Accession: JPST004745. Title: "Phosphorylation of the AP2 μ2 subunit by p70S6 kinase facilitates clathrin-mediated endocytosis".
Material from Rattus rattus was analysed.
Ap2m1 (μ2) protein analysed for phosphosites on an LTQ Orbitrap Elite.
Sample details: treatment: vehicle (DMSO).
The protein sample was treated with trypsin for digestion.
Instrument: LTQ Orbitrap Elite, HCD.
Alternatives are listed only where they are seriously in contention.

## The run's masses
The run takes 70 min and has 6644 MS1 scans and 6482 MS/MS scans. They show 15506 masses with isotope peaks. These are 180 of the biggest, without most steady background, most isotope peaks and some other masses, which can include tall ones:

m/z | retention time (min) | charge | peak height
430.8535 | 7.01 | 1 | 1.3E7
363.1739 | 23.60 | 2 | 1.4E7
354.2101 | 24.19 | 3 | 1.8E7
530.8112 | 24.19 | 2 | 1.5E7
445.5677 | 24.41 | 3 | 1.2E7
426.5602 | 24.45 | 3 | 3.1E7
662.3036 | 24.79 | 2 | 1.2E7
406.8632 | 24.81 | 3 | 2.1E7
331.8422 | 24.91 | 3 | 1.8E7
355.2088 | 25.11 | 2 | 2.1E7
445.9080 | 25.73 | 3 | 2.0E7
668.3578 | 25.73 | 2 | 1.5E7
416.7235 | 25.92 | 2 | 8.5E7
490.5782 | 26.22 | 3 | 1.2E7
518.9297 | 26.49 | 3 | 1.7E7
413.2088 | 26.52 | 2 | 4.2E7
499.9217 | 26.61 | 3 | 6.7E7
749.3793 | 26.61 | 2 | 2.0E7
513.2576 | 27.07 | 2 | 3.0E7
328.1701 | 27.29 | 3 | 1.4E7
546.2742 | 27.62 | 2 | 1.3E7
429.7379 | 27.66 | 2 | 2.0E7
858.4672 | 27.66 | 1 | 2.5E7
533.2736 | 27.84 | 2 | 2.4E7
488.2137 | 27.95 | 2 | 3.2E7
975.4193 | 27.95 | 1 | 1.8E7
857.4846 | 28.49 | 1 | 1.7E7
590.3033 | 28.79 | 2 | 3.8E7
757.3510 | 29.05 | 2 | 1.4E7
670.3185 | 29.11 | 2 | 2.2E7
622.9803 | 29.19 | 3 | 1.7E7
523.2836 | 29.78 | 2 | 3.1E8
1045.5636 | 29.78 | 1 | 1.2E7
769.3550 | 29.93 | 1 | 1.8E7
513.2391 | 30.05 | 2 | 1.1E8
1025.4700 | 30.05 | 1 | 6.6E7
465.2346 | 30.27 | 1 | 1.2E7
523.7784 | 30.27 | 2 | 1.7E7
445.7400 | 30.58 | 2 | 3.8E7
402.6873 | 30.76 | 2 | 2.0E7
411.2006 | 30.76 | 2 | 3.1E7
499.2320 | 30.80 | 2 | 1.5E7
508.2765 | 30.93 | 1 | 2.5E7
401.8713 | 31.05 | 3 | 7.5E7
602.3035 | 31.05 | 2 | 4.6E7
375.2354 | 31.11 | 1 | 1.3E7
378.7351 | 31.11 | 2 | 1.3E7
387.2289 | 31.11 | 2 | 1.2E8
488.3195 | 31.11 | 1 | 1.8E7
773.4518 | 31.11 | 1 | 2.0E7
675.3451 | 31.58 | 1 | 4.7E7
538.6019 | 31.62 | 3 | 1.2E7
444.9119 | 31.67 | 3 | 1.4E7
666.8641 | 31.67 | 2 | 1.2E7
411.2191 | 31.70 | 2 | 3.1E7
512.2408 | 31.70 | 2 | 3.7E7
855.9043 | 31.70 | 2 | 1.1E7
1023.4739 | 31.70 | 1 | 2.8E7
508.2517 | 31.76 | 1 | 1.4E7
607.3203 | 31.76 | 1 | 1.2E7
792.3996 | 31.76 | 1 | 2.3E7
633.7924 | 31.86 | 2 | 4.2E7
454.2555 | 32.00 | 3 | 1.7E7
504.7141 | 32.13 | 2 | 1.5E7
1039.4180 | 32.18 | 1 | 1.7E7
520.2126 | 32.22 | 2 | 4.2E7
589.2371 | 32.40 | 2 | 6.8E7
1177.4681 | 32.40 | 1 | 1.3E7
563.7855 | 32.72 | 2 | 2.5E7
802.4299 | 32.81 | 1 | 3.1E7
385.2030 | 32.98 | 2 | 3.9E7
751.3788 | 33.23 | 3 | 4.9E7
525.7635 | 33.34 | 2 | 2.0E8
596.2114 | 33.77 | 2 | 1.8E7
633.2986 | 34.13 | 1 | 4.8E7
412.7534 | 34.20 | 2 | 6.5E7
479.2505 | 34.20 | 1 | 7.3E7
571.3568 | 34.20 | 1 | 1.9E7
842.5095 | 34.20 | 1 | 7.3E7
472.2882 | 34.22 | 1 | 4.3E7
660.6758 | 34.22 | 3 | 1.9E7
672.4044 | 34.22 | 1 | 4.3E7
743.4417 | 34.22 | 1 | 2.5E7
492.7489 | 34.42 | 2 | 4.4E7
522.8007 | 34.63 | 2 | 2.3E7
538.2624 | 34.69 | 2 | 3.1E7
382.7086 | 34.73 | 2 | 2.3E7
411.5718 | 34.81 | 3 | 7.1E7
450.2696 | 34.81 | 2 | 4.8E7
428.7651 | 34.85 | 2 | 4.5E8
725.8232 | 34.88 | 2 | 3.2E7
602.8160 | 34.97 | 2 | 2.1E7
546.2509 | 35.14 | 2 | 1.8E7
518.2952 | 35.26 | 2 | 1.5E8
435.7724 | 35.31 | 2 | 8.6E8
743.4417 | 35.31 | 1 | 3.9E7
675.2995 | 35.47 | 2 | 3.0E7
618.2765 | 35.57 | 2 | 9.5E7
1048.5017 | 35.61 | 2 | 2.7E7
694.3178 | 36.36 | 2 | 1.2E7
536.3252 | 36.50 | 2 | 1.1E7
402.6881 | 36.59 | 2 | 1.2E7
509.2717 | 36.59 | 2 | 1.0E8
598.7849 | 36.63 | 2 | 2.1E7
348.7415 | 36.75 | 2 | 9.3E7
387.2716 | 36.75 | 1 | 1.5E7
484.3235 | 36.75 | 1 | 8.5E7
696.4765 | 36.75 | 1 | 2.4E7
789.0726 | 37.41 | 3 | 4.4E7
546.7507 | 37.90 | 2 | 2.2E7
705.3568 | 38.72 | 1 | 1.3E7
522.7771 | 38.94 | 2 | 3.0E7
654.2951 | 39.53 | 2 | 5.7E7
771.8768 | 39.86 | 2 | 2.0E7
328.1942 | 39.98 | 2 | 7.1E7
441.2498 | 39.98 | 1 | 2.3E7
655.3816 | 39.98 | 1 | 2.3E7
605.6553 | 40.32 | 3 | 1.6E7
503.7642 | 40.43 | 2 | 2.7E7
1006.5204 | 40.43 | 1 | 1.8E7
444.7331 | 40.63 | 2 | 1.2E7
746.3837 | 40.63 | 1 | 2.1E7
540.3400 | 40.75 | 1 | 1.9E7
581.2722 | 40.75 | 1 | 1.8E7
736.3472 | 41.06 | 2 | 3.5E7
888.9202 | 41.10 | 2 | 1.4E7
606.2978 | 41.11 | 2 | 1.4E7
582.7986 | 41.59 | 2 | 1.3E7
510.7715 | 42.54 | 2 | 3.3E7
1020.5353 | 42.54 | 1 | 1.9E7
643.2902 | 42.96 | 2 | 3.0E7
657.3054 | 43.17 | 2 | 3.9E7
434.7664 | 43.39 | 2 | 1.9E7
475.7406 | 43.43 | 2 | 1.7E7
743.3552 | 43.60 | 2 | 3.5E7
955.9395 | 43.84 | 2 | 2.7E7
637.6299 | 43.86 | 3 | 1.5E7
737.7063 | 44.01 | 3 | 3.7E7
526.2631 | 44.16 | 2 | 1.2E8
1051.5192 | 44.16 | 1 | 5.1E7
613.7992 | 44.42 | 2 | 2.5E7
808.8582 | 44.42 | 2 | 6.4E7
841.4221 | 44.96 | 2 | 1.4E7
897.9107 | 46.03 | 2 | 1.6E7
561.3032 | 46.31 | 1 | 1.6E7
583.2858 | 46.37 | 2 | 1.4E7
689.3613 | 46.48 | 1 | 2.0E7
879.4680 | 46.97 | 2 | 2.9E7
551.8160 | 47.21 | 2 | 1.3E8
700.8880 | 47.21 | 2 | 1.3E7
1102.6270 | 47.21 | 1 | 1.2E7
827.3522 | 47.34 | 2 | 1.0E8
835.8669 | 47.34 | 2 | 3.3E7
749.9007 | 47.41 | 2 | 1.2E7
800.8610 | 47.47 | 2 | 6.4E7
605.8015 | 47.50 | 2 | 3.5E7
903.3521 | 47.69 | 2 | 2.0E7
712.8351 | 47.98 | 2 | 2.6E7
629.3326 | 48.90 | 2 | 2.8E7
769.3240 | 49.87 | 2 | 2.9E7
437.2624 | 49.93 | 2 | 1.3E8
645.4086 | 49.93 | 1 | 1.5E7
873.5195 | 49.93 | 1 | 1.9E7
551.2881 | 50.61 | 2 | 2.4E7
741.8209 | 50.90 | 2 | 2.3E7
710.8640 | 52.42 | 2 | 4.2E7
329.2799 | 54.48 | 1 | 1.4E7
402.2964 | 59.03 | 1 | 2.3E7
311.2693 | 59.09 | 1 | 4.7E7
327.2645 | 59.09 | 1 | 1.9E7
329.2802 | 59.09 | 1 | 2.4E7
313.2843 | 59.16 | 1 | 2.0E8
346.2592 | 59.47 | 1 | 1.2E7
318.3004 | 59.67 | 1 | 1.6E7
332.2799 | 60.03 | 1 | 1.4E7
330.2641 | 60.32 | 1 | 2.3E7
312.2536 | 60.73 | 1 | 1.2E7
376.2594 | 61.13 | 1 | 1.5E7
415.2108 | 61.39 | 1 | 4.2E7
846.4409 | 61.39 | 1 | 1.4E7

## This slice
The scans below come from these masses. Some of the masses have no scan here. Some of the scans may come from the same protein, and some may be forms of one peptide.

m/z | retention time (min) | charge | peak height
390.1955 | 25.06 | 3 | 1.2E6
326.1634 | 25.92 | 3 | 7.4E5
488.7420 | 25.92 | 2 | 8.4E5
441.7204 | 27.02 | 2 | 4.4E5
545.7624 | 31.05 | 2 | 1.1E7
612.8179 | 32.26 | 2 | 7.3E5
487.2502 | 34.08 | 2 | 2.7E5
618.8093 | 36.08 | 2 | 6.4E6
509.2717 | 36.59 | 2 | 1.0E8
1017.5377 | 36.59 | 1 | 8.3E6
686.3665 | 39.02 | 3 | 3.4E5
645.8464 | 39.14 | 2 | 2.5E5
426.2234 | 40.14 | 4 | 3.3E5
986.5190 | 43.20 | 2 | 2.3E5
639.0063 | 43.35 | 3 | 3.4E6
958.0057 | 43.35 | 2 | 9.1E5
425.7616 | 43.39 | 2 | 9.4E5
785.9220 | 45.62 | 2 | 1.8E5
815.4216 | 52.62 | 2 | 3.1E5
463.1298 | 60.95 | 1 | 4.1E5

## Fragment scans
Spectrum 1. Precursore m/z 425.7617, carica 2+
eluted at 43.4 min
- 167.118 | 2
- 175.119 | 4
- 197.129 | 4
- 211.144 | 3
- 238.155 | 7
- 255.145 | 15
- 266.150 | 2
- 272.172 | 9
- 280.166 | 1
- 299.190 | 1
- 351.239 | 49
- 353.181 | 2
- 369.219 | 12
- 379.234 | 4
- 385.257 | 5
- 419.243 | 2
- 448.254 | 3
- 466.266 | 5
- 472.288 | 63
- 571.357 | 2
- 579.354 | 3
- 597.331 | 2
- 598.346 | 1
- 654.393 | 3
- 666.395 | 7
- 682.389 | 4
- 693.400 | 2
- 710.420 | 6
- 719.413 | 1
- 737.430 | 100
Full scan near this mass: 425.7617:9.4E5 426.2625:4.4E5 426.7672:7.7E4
Proposed sequence: LS(-h2o)PVISPR, weak, 55%; alternatively LS(-h2o)PVSIPR, very weak, 30%
Two adjacent residues could be the other way round.
Source protein: Isoform 5 of 3',5'-cyclic-AMP phosphodiesterase 4D (Pde4d, P14270-8, Rattus norvegicus), if the peptide is right
Ion assignments under the best match:
y1	175.119
PV internal	197.129
y2-NH3	255.145
S(-h2o)PV internal	266.150
y2	272.172
b3	280.166
a4	351.239
y7++	369.219
b4	379.234
y4	472.288
y5	571.357
b6	579.354
y7-H2O	719.413
y7	737.430

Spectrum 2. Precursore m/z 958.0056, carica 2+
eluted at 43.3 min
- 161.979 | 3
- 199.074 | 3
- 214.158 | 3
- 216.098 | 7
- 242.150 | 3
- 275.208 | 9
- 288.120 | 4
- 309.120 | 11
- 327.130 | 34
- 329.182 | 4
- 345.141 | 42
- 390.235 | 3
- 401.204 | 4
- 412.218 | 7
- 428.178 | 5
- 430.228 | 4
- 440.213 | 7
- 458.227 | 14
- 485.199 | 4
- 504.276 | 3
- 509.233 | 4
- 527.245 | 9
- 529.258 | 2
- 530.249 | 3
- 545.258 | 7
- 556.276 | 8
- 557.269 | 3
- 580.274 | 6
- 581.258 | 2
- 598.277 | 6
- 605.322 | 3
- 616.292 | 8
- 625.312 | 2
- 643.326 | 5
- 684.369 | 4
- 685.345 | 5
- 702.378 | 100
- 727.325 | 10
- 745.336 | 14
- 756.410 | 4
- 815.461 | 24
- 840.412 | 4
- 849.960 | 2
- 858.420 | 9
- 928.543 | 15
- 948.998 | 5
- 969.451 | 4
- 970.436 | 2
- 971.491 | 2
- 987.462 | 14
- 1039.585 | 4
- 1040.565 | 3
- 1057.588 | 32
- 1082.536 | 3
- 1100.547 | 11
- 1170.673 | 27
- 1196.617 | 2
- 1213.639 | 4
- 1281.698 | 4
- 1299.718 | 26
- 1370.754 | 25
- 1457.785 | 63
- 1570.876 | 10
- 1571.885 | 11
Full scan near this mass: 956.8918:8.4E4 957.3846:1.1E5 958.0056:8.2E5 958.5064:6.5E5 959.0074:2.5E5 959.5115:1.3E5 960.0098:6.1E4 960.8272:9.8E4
Proposed sequence: ESQISAEIELLPTNDKK, very strong, 99%
Source protein: AP-2 complex subunit mu (Ap2m1, P84092, Rattus norvegicus)
Ion assignments:
b2-H2O	199.074
SQ internal	216.098
QI internal	242.150
y2	275.208
SAE internal	288.120
b3-H2O	327.130
SQI internal	329.182
b3	345.141
y3	390.235
ISAE internal	401.204
PTND internal	428.178
a4	430.228
b4-H2O	440.213
b4	458.227
y4	504.276
b5-H2O	527.245
b5	545.258
PTNDK internal	556.276
y5	605.322
b6	616.292
y6-H2O	684.369
y6-NH3	685.345
y6	702.378
b7-H2O	727.325
b7	745.336
y7	815.461
b8-H2O	840.412
y15++	849.960
b8	858.420
y8	928.543
parent-H2O++	948.998
b9-H2O	969.451
b9-NH3	970.436
b9	987.462
y9-H2O	1039.585
y9-NH3	1040.565
y9	1057.588
b10-H2O	1082.536
b10	1100.547
y10	1170.673
b11	1213.639
y11-H2O	1281.698
y11	1299.718
y12	1370.754
y13	1457.785
y14	1570.876
y14 iso1	1571.885

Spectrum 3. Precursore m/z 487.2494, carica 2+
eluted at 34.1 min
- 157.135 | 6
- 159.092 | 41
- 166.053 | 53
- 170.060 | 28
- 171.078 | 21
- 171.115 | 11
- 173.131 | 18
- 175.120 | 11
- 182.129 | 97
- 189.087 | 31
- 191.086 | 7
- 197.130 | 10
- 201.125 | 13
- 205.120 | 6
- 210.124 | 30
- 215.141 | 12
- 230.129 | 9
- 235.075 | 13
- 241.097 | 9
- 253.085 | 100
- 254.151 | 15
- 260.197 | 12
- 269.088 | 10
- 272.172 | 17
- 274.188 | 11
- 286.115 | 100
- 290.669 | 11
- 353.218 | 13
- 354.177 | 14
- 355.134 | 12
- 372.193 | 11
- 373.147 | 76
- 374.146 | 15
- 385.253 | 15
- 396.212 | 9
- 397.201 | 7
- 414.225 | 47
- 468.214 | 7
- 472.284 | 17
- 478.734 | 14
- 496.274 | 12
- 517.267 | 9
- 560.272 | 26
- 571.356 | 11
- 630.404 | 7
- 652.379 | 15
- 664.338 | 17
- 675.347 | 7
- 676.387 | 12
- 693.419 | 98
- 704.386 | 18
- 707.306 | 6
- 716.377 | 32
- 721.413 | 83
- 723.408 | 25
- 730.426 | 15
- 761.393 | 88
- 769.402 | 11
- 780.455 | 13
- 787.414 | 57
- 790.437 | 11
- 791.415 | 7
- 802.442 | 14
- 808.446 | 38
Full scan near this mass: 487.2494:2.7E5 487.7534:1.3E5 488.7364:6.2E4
Proposed sequence: WARPPISM(ox), very strong, 99%
Source protein: AP-2 complex subunit mu (Ap2m1, P84092, Rattus norvegicus)
Ion assignments:
immonium W	159.092
y1	166.053
y2-CH4SO	189.087
a2	230.129
y2-H2O	235.075
y2	253.085
b3-H2O	396.212
b3-NH3	397.201
b3	414.225
parent-NH3++	478.734
y5-CH4SO	496.274
y5	560.272
y6-CH4SO	652.379
a6	693.419
b6-NH3	704.386
y6	716.377
b6	721.413
y7-H2O	769.402
a7	780.455
y7	787.414
b7-H2O	790.437
b7-NH3	791.415
b7	808.446

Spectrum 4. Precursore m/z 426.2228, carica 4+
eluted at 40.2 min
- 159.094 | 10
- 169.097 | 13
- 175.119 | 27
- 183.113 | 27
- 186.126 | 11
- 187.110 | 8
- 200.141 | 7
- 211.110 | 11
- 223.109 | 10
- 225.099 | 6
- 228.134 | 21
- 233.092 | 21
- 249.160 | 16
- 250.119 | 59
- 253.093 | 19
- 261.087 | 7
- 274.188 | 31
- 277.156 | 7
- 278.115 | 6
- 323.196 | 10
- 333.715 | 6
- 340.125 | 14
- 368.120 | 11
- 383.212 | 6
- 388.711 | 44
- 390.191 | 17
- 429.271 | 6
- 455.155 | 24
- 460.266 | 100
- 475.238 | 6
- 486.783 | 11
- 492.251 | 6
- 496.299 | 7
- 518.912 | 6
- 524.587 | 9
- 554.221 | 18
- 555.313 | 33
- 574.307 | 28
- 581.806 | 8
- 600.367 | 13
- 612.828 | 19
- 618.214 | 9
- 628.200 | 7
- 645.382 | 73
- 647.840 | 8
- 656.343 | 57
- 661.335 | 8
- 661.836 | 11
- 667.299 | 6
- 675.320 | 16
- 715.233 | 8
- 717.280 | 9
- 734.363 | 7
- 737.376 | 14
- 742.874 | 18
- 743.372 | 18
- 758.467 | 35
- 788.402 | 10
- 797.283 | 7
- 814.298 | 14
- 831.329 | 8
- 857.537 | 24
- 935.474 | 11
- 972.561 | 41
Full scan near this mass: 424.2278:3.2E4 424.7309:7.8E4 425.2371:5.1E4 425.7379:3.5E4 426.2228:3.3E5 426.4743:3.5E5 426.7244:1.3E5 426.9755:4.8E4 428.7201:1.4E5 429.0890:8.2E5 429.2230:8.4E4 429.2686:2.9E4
Proposed sequence: LNYSDHDVIK(cam)WVR, strong, 90%
Source protein: AP-2 complex subunit mu (Ap2m1, P84092, Rattus norvegicus)
Ion assignments:
immonium W	159.094
y1	175.119
a2	200.141
b2-NH3	211.110
DH-CO internal	225.099
b2	228.134
NY-CO internal	250.119
DH internal	253.093
y2	274.188
NY internal	278.115
y4++	323.196
SDH internal	340.125
DHD internal	368.120
y6++	429.271
SDHD internal	455.155
y3	460.266
y7++	486.783
y11+++	492.251
y8++	555.313
y9++	612.828
y4	645.382
y10++	656.343
y5	758.467
y6	857.537
y7	972.561

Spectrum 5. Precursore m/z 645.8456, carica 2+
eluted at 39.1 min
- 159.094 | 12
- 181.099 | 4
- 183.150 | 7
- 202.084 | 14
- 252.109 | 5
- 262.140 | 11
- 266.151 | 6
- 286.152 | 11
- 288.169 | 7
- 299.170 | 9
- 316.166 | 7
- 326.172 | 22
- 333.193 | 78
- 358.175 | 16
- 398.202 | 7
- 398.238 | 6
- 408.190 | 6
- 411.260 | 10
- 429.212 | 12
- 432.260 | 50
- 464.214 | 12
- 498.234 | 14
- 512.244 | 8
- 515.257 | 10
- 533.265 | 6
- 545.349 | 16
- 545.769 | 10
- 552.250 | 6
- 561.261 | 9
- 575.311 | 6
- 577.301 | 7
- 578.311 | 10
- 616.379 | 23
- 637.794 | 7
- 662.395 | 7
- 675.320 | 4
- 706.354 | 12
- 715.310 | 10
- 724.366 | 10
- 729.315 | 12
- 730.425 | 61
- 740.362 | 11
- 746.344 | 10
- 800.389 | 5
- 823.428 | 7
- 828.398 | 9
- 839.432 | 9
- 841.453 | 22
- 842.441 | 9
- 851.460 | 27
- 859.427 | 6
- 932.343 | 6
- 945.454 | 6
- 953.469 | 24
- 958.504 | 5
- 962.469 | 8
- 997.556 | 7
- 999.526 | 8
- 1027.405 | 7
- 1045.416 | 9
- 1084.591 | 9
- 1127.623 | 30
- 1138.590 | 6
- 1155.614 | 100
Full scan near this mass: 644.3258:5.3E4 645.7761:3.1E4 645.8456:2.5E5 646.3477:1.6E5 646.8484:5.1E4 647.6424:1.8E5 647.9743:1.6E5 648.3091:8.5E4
Proposed sequence: YKASE(-h2o)NAIVWK, moderate, 65%; alternatively YKAS(-h2o)ENAIVWK, very weak, 20%
Same sequence; the site is what is uncertain.
Source protein: AP-2 complex subunit mu (Ap2m1, P84092, Rattus norvegicus)
Ion assignments under the best match:
immonium W	159.094
NAI internal	299.170
y2-NH3	316.166
y2	333.193
KASE(-h2o) internal	398.202
NAIV internal	398.238
y3	432.260
y4	545.349
b5	561.261
y5	616.379
b6	675.320
b7-NH3	729.315
y6	730.425
b7	746.344
y7	841.453
b8	859.427
b9	958.504
y9	999.526
y10	1127.623

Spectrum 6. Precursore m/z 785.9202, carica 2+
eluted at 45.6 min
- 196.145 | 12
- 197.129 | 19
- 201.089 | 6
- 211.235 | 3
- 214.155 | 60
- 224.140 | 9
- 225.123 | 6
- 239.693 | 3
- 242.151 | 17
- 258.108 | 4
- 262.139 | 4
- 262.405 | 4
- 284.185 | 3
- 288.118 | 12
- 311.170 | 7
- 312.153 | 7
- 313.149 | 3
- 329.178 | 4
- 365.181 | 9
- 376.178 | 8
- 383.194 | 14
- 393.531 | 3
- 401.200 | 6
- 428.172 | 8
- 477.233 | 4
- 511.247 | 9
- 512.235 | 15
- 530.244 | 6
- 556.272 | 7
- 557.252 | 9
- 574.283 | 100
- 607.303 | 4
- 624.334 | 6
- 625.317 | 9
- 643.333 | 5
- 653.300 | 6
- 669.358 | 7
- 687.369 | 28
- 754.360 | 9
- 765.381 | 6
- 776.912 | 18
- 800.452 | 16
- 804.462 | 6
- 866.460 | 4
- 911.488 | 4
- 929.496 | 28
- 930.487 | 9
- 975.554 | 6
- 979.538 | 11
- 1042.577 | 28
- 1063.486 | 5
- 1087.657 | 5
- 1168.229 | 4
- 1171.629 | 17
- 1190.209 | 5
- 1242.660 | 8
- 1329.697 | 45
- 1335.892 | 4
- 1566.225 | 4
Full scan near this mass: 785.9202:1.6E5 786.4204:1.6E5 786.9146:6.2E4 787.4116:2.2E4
Proposed sequence: QISAEIELLPTNDK, very strong, 99%
Source protein: AP-2 complex subunit mu (Ap2m1, P84092, Rattus norvegicus)
Ion assignments:
AE internal	201.089
a2	214.155
b2-H2O	224.140
b2-NH3	225.123
b2	242.151
y2	262.139
SAE internal	288.118
b3-H2O	311.170
b3-NH3	312.153
PTN internal	313.149
b3	329.178
y3	376.178
b4-NH3	383.194
ISAE internal	401.200
y4	477.233
b5-H2O	511.247
b5-NH3	512.235
y5-H2O	556.272
y5-NH3	557.252
y5	574.283
b6-H2O	624.334
b6-NH3	625.317
y6-H2O	669.358
y6	687.369
b7-NH3	754.360
parent-H2O++	776.912
y7	800.452
b8-H2O	866.460
y8-H2O	911.488
y8	929.496
b9-H2O	979.538
y9	1042.577
y10	1171.629
y11	1242.660
y12	1329.697

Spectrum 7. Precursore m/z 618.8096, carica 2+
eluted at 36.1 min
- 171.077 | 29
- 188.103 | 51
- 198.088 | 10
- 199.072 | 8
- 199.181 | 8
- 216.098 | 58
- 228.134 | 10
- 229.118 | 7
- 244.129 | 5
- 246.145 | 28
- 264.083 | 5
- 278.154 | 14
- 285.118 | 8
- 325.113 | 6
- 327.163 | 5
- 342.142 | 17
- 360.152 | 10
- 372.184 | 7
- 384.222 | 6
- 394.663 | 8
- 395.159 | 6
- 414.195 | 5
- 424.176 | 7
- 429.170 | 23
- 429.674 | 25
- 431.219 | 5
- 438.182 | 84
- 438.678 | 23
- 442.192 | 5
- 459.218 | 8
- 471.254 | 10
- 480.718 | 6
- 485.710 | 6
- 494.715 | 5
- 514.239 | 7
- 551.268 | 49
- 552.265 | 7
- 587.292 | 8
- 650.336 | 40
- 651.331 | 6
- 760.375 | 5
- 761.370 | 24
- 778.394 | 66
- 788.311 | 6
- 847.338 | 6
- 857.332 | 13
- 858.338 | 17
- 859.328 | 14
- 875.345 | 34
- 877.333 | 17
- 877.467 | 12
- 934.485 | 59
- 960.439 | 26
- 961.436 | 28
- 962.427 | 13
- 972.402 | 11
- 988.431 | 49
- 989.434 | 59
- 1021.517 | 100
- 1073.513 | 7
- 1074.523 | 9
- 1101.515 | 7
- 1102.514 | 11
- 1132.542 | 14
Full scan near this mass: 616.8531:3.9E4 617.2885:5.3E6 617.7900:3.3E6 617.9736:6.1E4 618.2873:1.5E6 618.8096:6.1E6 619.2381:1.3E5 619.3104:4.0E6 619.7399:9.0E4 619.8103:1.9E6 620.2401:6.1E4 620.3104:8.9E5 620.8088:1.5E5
Proposed sequence: NTSGVQVIC(cam)MK, very strong, 99%
Source protein: AP-2 complex subunit mu (Ap2m1, P84092, Rattus norvegicus)
Ion assignments:
a2	188.103
b2-H2O	198.088
b2-NH3	199.072
b2	216.098
VQ internal	228.134
SGV internal	244.129
y2	278.154
b3-H2O	285.118
b4-H2O	342.142
b4	360.152
GVQV internal	384.222
y3	438.182
b5-NH3	442.192
b5	459.218
y4	551.268
y5	650.336
y6-NH3	761.370
y6	778.394
y7	877.467
y8	934.485
y9	1021.517

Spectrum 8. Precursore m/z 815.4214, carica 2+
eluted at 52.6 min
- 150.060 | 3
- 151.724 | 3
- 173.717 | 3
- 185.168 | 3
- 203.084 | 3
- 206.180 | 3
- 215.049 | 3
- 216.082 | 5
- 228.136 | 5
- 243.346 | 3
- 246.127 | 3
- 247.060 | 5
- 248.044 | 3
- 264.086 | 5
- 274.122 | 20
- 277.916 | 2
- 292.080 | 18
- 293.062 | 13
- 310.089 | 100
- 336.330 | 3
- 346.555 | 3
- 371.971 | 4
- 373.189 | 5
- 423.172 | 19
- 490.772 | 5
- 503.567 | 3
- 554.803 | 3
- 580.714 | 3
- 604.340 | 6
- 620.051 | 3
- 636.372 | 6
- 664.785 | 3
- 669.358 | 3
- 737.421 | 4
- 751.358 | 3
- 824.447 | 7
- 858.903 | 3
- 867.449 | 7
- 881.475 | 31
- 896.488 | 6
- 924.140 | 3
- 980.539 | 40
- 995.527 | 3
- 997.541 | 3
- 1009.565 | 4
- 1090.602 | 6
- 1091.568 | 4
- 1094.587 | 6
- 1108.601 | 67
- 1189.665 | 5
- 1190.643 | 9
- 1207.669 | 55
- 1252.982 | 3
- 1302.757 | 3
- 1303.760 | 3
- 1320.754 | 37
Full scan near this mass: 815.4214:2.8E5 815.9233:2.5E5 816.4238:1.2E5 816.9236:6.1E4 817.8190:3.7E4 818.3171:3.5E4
Proposed sequence: IPTPLNTSGVQVIC(cam)M, very strong, 98%
Source protein: AP-2 complex subunit mu (Ap2m1, P84092, Rattus norvegicus)
Ion assignments:
y1	150.060
LN internal	228.136
IC(cam)-CO internal	246.127
IC(cam) internal	274.122
y2-H2O	292.080
y2	310.089
VIC(cam) internal	373.189
y3	423.172
b6	636.372
b7	737.421
b8	824.447
b9	881.475
b10	980.539
b11-NH3	1091.568
b11	1108.601
b12-H2O	1189.665
b12-NH3	1190.643
b12	1207.669
b13	1320.754

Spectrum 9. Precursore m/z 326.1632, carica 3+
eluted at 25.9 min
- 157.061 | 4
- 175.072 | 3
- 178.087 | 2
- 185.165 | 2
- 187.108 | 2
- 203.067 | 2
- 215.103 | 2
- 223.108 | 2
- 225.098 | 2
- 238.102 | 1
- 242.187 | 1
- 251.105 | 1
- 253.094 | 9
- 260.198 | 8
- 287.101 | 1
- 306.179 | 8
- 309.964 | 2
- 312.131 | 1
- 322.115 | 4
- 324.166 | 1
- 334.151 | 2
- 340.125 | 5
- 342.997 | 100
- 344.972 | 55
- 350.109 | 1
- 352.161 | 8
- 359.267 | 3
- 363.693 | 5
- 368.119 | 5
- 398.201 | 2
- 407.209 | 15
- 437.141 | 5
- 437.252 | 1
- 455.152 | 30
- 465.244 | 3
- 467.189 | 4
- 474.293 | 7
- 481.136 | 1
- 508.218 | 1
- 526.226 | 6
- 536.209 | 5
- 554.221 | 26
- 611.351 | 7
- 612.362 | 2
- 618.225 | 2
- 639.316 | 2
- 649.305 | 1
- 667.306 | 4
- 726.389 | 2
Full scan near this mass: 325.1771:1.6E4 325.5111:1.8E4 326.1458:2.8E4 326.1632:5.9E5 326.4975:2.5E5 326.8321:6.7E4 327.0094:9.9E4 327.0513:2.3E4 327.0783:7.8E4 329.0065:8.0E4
Proposed sequence: YSDHDVIK, very strong, 99%
Source protein: AP-2 complex subunit mu (Ap2m1, P84092, Rattus norvegicus)
Ion assignments:
a2	223.108
y2-H2O	242.187
b2	251.105
y2	260.198
y5++	306.179
y3	359.267
y6++	363.693
y7-H2O++	398.201
y7++	407.209
y4	474.293
y5	611.351
b5	618.225
y6	726.389

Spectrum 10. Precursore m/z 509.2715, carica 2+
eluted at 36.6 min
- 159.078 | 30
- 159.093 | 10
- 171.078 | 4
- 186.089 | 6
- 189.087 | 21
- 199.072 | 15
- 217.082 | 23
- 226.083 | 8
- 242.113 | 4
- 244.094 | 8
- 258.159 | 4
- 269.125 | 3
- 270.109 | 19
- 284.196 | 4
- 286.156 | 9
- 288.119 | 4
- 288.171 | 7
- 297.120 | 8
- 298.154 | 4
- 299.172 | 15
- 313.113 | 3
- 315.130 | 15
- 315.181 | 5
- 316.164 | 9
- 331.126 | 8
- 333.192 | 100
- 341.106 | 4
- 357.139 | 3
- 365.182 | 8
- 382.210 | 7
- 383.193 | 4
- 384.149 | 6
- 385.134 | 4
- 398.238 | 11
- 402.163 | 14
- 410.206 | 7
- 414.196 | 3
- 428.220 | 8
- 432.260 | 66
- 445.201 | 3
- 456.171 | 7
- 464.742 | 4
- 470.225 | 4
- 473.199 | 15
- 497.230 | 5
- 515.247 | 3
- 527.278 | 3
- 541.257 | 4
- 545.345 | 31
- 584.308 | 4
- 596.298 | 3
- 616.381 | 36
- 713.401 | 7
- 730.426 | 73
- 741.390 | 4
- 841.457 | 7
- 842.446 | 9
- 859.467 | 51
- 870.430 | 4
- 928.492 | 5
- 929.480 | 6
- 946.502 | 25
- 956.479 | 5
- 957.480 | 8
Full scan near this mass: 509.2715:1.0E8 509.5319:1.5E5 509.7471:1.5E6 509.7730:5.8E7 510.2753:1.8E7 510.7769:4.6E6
Proposed sequence: ASENAIVWK, very strong, 99%
Source protein: AP-2 complex subunit mu (Ap2m1, P84092, Rattus norvegicus)
Ion assignments:
b2	159.078
immonium W	159.093
NA internal	186.089
SE-CO internal	189.087
SE-H2O internal	199.072
SE internal	217.082
EN-H2O internal	226.083
EN internal	244.094
VW-CO internal	258.159
b3-H2O	270.109
AIV internal	284.196
VW internal	286.156
b3	288.119
ENA-H2O internal	297.120
NAI internal	299.172
SEN-H2O internal	313.113
ENA internal	315.130
y2-H2O	315.181
y2-NH3	316.164
SEN internal	331.126
y2	333.192
b4-H2O	384.149
b4-NH3	385.134
NAIV internal	398.238
b4	402.163
y3	432.260
b5-NH3	456.171
b5	473.199
y4	545.345
y5	616.381
y6-NH3	713.401
y6	730.426
y7-H2O	841.457
y7-NH3	842.446
y7	859.467
y8-H2O	928.492
y8-NH3	929.480
y8	946.502

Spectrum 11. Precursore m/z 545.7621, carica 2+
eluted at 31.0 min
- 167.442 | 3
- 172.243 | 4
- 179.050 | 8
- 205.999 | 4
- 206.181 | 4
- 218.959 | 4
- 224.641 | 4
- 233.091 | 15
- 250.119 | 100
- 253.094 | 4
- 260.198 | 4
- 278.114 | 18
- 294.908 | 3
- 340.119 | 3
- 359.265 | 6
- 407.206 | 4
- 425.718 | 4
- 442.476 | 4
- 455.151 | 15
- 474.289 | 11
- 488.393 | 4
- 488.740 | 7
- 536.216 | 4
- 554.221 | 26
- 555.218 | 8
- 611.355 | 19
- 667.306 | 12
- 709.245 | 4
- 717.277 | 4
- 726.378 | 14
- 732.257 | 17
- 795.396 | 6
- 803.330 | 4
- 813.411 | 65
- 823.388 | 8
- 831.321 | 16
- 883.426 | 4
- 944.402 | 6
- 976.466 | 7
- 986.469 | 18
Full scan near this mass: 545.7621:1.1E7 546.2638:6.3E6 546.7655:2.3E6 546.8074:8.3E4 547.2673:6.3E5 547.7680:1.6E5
Against scan 9, this peptide measures about 114.04 Da heavier. Shared peaks include that scan's y2, y3, y4, y5, y6 and y7++. Shifted by that mass: scan 9's b5 to 732.257 (b6 here).
Proposed sequence: NYSDHDVIK, very strong, 99%
Source protein: AP-2 complex subunit mu (Ap2m1, P84092, Rattus norvegicus)
Ion assignments:
a2	250.119
DH internal	253.094
y2	260.198
b2	278.114
y3	359.265
y7++	407.206
SDHD internal	455.151
y4	474.289
y8++	488.740
y5	611.355
y6	726.378
b6	732.257
y7-H2O	795.396
a7	803.330
y7	813.411
b7	831.321
b8	944.402
y8	976.466

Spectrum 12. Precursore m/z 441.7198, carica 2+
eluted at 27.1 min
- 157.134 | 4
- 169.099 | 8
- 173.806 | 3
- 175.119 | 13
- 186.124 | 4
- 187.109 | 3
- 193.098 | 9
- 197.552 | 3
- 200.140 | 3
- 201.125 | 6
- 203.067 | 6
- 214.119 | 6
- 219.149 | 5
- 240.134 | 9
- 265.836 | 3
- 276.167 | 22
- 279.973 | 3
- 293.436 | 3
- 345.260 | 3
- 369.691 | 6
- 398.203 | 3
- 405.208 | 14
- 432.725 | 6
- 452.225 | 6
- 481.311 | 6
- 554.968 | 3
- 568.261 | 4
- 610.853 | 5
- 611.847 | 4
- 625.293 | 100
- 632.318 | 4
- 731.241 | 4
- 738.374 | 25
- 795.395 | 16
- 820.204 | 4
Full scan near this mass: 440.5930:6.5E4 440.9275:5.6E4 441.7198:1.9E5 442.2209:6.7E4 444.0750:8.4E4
Proposed sequence: unassigned

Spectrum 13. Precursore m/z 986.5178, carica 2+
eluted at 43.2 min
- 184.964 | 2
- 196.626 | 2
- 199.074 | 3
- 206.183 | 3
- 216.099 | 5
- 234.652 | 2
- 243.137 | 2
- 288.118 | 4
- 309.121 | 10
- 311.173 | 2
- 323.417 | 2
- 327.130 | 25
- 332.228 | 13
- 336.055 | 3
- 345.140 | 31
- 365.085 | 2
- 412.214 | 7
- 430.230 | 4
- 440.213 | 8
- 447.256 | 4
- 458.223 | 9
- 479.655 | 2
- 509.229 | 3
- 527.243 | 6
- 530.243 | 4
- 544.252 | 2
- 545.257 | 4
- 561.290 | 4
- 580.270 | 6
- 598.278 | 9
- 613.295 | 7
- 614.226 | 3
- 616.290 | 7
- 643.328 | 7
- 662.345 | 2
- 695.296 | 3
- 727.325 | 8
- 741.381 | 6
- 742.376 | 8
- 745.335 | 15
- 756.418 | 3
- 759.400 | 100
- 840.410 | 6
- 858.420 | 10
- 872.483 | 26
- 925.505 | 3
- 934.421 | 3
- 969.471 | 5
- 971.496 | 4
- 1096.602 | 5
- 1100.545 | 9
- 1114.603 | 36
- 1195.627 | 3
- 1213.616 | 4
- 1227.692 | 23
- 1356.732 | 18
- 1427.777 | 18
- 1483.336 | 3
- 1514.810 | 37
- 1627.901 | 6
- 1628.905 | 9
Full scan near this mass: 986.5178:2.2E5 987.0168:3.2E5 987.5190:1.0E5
Against scan 2, this peptide measures about 57.02 Da heavier. The peaks in common include scan 2's b3, b4, b5, b6, b7, b8, b10 and b11. Moved by the same mass: that scan's y2 to 332.228, y3 to 447.256, y4 to 561.290, y5 to 662.345, y6 to 759.400.
Proposed sequence: ESQISAEIELLPTNDK(cam)K, moderate, 70%
Source protein: AP-2 complex subunit mu (Ap2m1, P84092, Rattus norvegicus), if the peptide is right
Ion assignments:
b2-H2O	199.074
SQ internal	216.099
SAE internal	288.118
b3-H2O	327.130
y2	332.228
b3	345.140
y3-NH3	430.230
b4-H2O	440.213
y3	447.256
b4	458.223
b5-H2O	527.243
b5	545.257
y4	561.290
b6-H2O	598.278
PTNDK(cam) internal	613.295
b6	616.290
y5	662.345
b7-H2O	727.325
y6-H2O	741.381
y6-NH3	742.376
b7	745.335
y6	759.400
b8-H2O	840.410
b8	858.420
y7	872.483
y9-H2O	1096.602
b10	1100.545
y9	1114.603
b11-H2O	1195.627
b11	1213.616
y10	1227.692
y11	1356.732
y12	1427.777
y13	1514.810
y14	1627.901
y14 iso1	1628.905

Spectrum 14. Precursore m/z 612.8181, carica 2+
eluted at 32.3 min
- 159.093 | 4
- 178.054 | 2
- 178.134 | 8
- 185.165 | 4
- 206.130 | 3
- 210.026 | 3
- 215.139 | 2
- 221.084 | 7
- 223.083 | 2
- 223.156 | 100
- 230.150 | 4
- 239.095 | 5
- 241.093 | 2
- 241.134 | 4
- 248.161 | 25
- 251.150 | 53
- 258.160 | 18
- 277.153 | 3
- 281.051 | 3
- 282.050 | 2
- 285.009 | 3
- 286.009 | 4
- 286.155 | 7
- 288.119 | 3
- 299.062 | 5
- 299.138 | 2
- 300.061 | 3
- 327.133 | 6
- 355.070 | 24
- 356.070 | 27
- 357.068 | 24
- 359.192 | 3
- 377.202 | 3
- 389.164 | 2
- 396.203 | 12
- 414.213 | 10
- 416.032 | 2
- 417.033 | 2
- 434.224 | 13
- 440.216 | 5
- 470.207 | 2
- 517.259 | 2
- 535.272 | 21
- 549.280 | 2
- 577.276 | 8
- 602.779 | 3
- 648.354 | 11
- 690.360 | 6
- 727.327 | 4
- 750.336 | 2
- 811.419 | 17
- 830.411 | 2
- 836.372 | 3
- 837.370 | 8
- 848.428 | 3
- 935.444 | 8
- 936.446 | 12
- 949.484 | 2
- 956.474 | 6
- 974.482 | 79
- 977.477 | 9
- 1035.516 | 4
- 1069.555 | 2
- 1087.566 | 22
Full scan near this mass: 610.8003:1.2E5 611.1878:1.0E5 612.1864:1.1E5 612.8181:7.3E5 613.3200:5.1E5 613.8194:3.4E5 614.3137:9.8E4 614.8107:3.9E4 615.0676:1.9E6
Proposed sequence: no reliable match

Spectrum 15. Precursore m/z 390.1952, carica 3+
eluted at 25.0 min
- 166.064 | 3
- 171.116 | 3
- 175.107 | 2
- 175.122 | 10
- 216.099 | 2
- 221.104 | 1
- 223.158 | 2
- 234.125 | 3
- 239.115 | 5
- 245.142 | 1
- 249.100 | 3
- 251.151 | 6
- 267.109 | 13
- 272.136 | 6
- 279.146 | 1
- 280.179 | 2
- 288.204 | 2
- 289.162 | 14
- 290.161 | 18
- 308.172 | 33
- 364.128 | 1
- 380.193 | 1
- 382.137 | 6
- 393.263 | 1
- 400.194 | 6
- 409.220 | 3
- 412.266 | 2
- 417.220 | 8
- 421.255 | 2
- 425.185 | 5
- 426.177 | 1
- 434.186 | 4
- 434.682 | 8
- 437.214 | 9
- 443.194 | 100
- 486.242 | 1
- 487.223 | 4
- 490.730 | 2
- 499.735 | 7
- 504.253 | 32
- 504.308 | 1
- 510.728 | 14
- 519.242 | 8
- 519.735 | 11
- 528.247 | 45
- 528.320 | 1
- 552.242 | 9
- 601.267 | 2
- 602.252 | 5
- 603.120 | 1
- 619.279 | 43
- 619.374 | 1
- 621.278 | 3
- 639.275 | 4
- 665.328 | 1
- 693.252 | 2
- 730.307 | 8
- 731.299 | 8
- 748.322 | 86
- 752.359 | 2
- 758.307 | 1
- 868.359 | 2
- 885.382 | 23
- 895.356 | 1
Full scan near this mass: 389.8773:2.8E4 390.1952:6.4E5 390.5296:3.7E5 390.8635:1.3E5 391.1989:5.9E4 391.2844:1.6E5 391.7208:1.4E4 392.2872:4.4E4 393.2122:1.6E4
Proposed sequence: LGIHEDSQNR, very strong, 99%
Source protein: Heat shock protein HSP 90-alpha (Hsp90aa1, P82995, Rattus norvegicus)
Ion assignments:
SQ internal	216.099
HE-CO internal	239.115
HE-H2O internal	249.100
IH internal	251.151
HE internal	267.109
y2-NH3	272.136
y2	289.162
GIH internal	308.172
HED-H2O internal	364.128
IHE internal	380.193
HED internal	382.137
a4	393.263
y3-NH3	400.194
y3	417.220
b4	421.255
y7-H2O++	434.186
y7-NH3++	434.682
GIHE internal	437.214
y7++	443.194
y4-H2O	486.242
y4-NH3	487.223
y8-H2O++	490.730
y8++	499.735
y4	504.253
y9-H2O++	519.242
y9-NH3++	519.735
y9++	528.247
y5-H2O	601.267
y5-NH3	602.252
y5	619.279
b6	665.328
y6-H2O	730.307
y6-NH3	731.299
y6	748.322
b7	752.359
y7-NH3	868.359
y7	885.382

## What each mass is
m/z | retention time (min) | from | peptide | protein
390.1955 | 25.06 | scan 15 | LGIHEDSQNR | Hsp90aa1
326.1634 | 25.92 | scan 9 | YSDHDVIK | Ap2m1
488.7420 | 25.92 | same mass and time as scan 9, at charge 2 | YSDHDVIK | Ap2m1
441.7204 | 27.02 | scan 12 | not assigned | -
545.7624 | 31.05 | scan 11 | NYSDHDVIK | Ap2m1
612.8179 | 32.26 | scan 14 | not assigned | -
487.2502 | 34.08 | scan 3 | WARPPISM(ox) | Ap2m1
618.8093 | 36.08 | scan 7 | NTSGVQVIC(cam)MK | Ap2m1
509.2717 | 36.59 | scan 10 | ASENAIVWK | Ap2m1
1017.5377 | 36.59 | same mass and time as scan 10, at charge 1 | ASENAIVWK | Ap2m1
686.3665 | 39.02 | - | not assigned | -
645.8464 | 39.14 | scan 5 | YKASE(-h2o)NAIVWK (site uncertain) | Ap2m1
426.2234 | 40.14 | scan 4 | LNYSDHDVIK(cam)WVR | Ap2m1
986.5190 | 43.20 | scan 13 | ESQISAEIELLPTNDK(cam)K (uncertain) | Ap2m1, if the peptide is right
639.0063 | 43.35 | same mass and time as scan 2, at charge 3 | ESQISAEIELLPTNDKK | Ap2m1
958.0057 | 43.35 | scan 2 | ESQISAEIELLPTNDKK | Ap2m1
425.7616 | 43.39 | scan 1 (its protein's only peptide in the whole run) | LS(-h2o)PVISPR (uncertain) | Pde4d, if the peptide is right (rests on one peptide)
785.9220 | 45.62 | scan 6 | QISAEIELLPTNDK | Ap2m1
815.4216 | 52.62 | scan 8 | IPTPLNTSGVQVIC(cam)M | Ap2m1
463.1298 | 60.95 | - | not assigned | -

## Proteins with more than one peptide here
- Scans 2, 3, 4, 5, 6, 7, 8, 9, 10 and 11: 10 peptides of AP-2 complex subunit mu (Ap2m1, P84092, Rattus norvegicus). These scans cover residues 324-339, 344-354, 363-379, 381-388 and 411-423 of its 435 residues. Scan 13 may belong here too.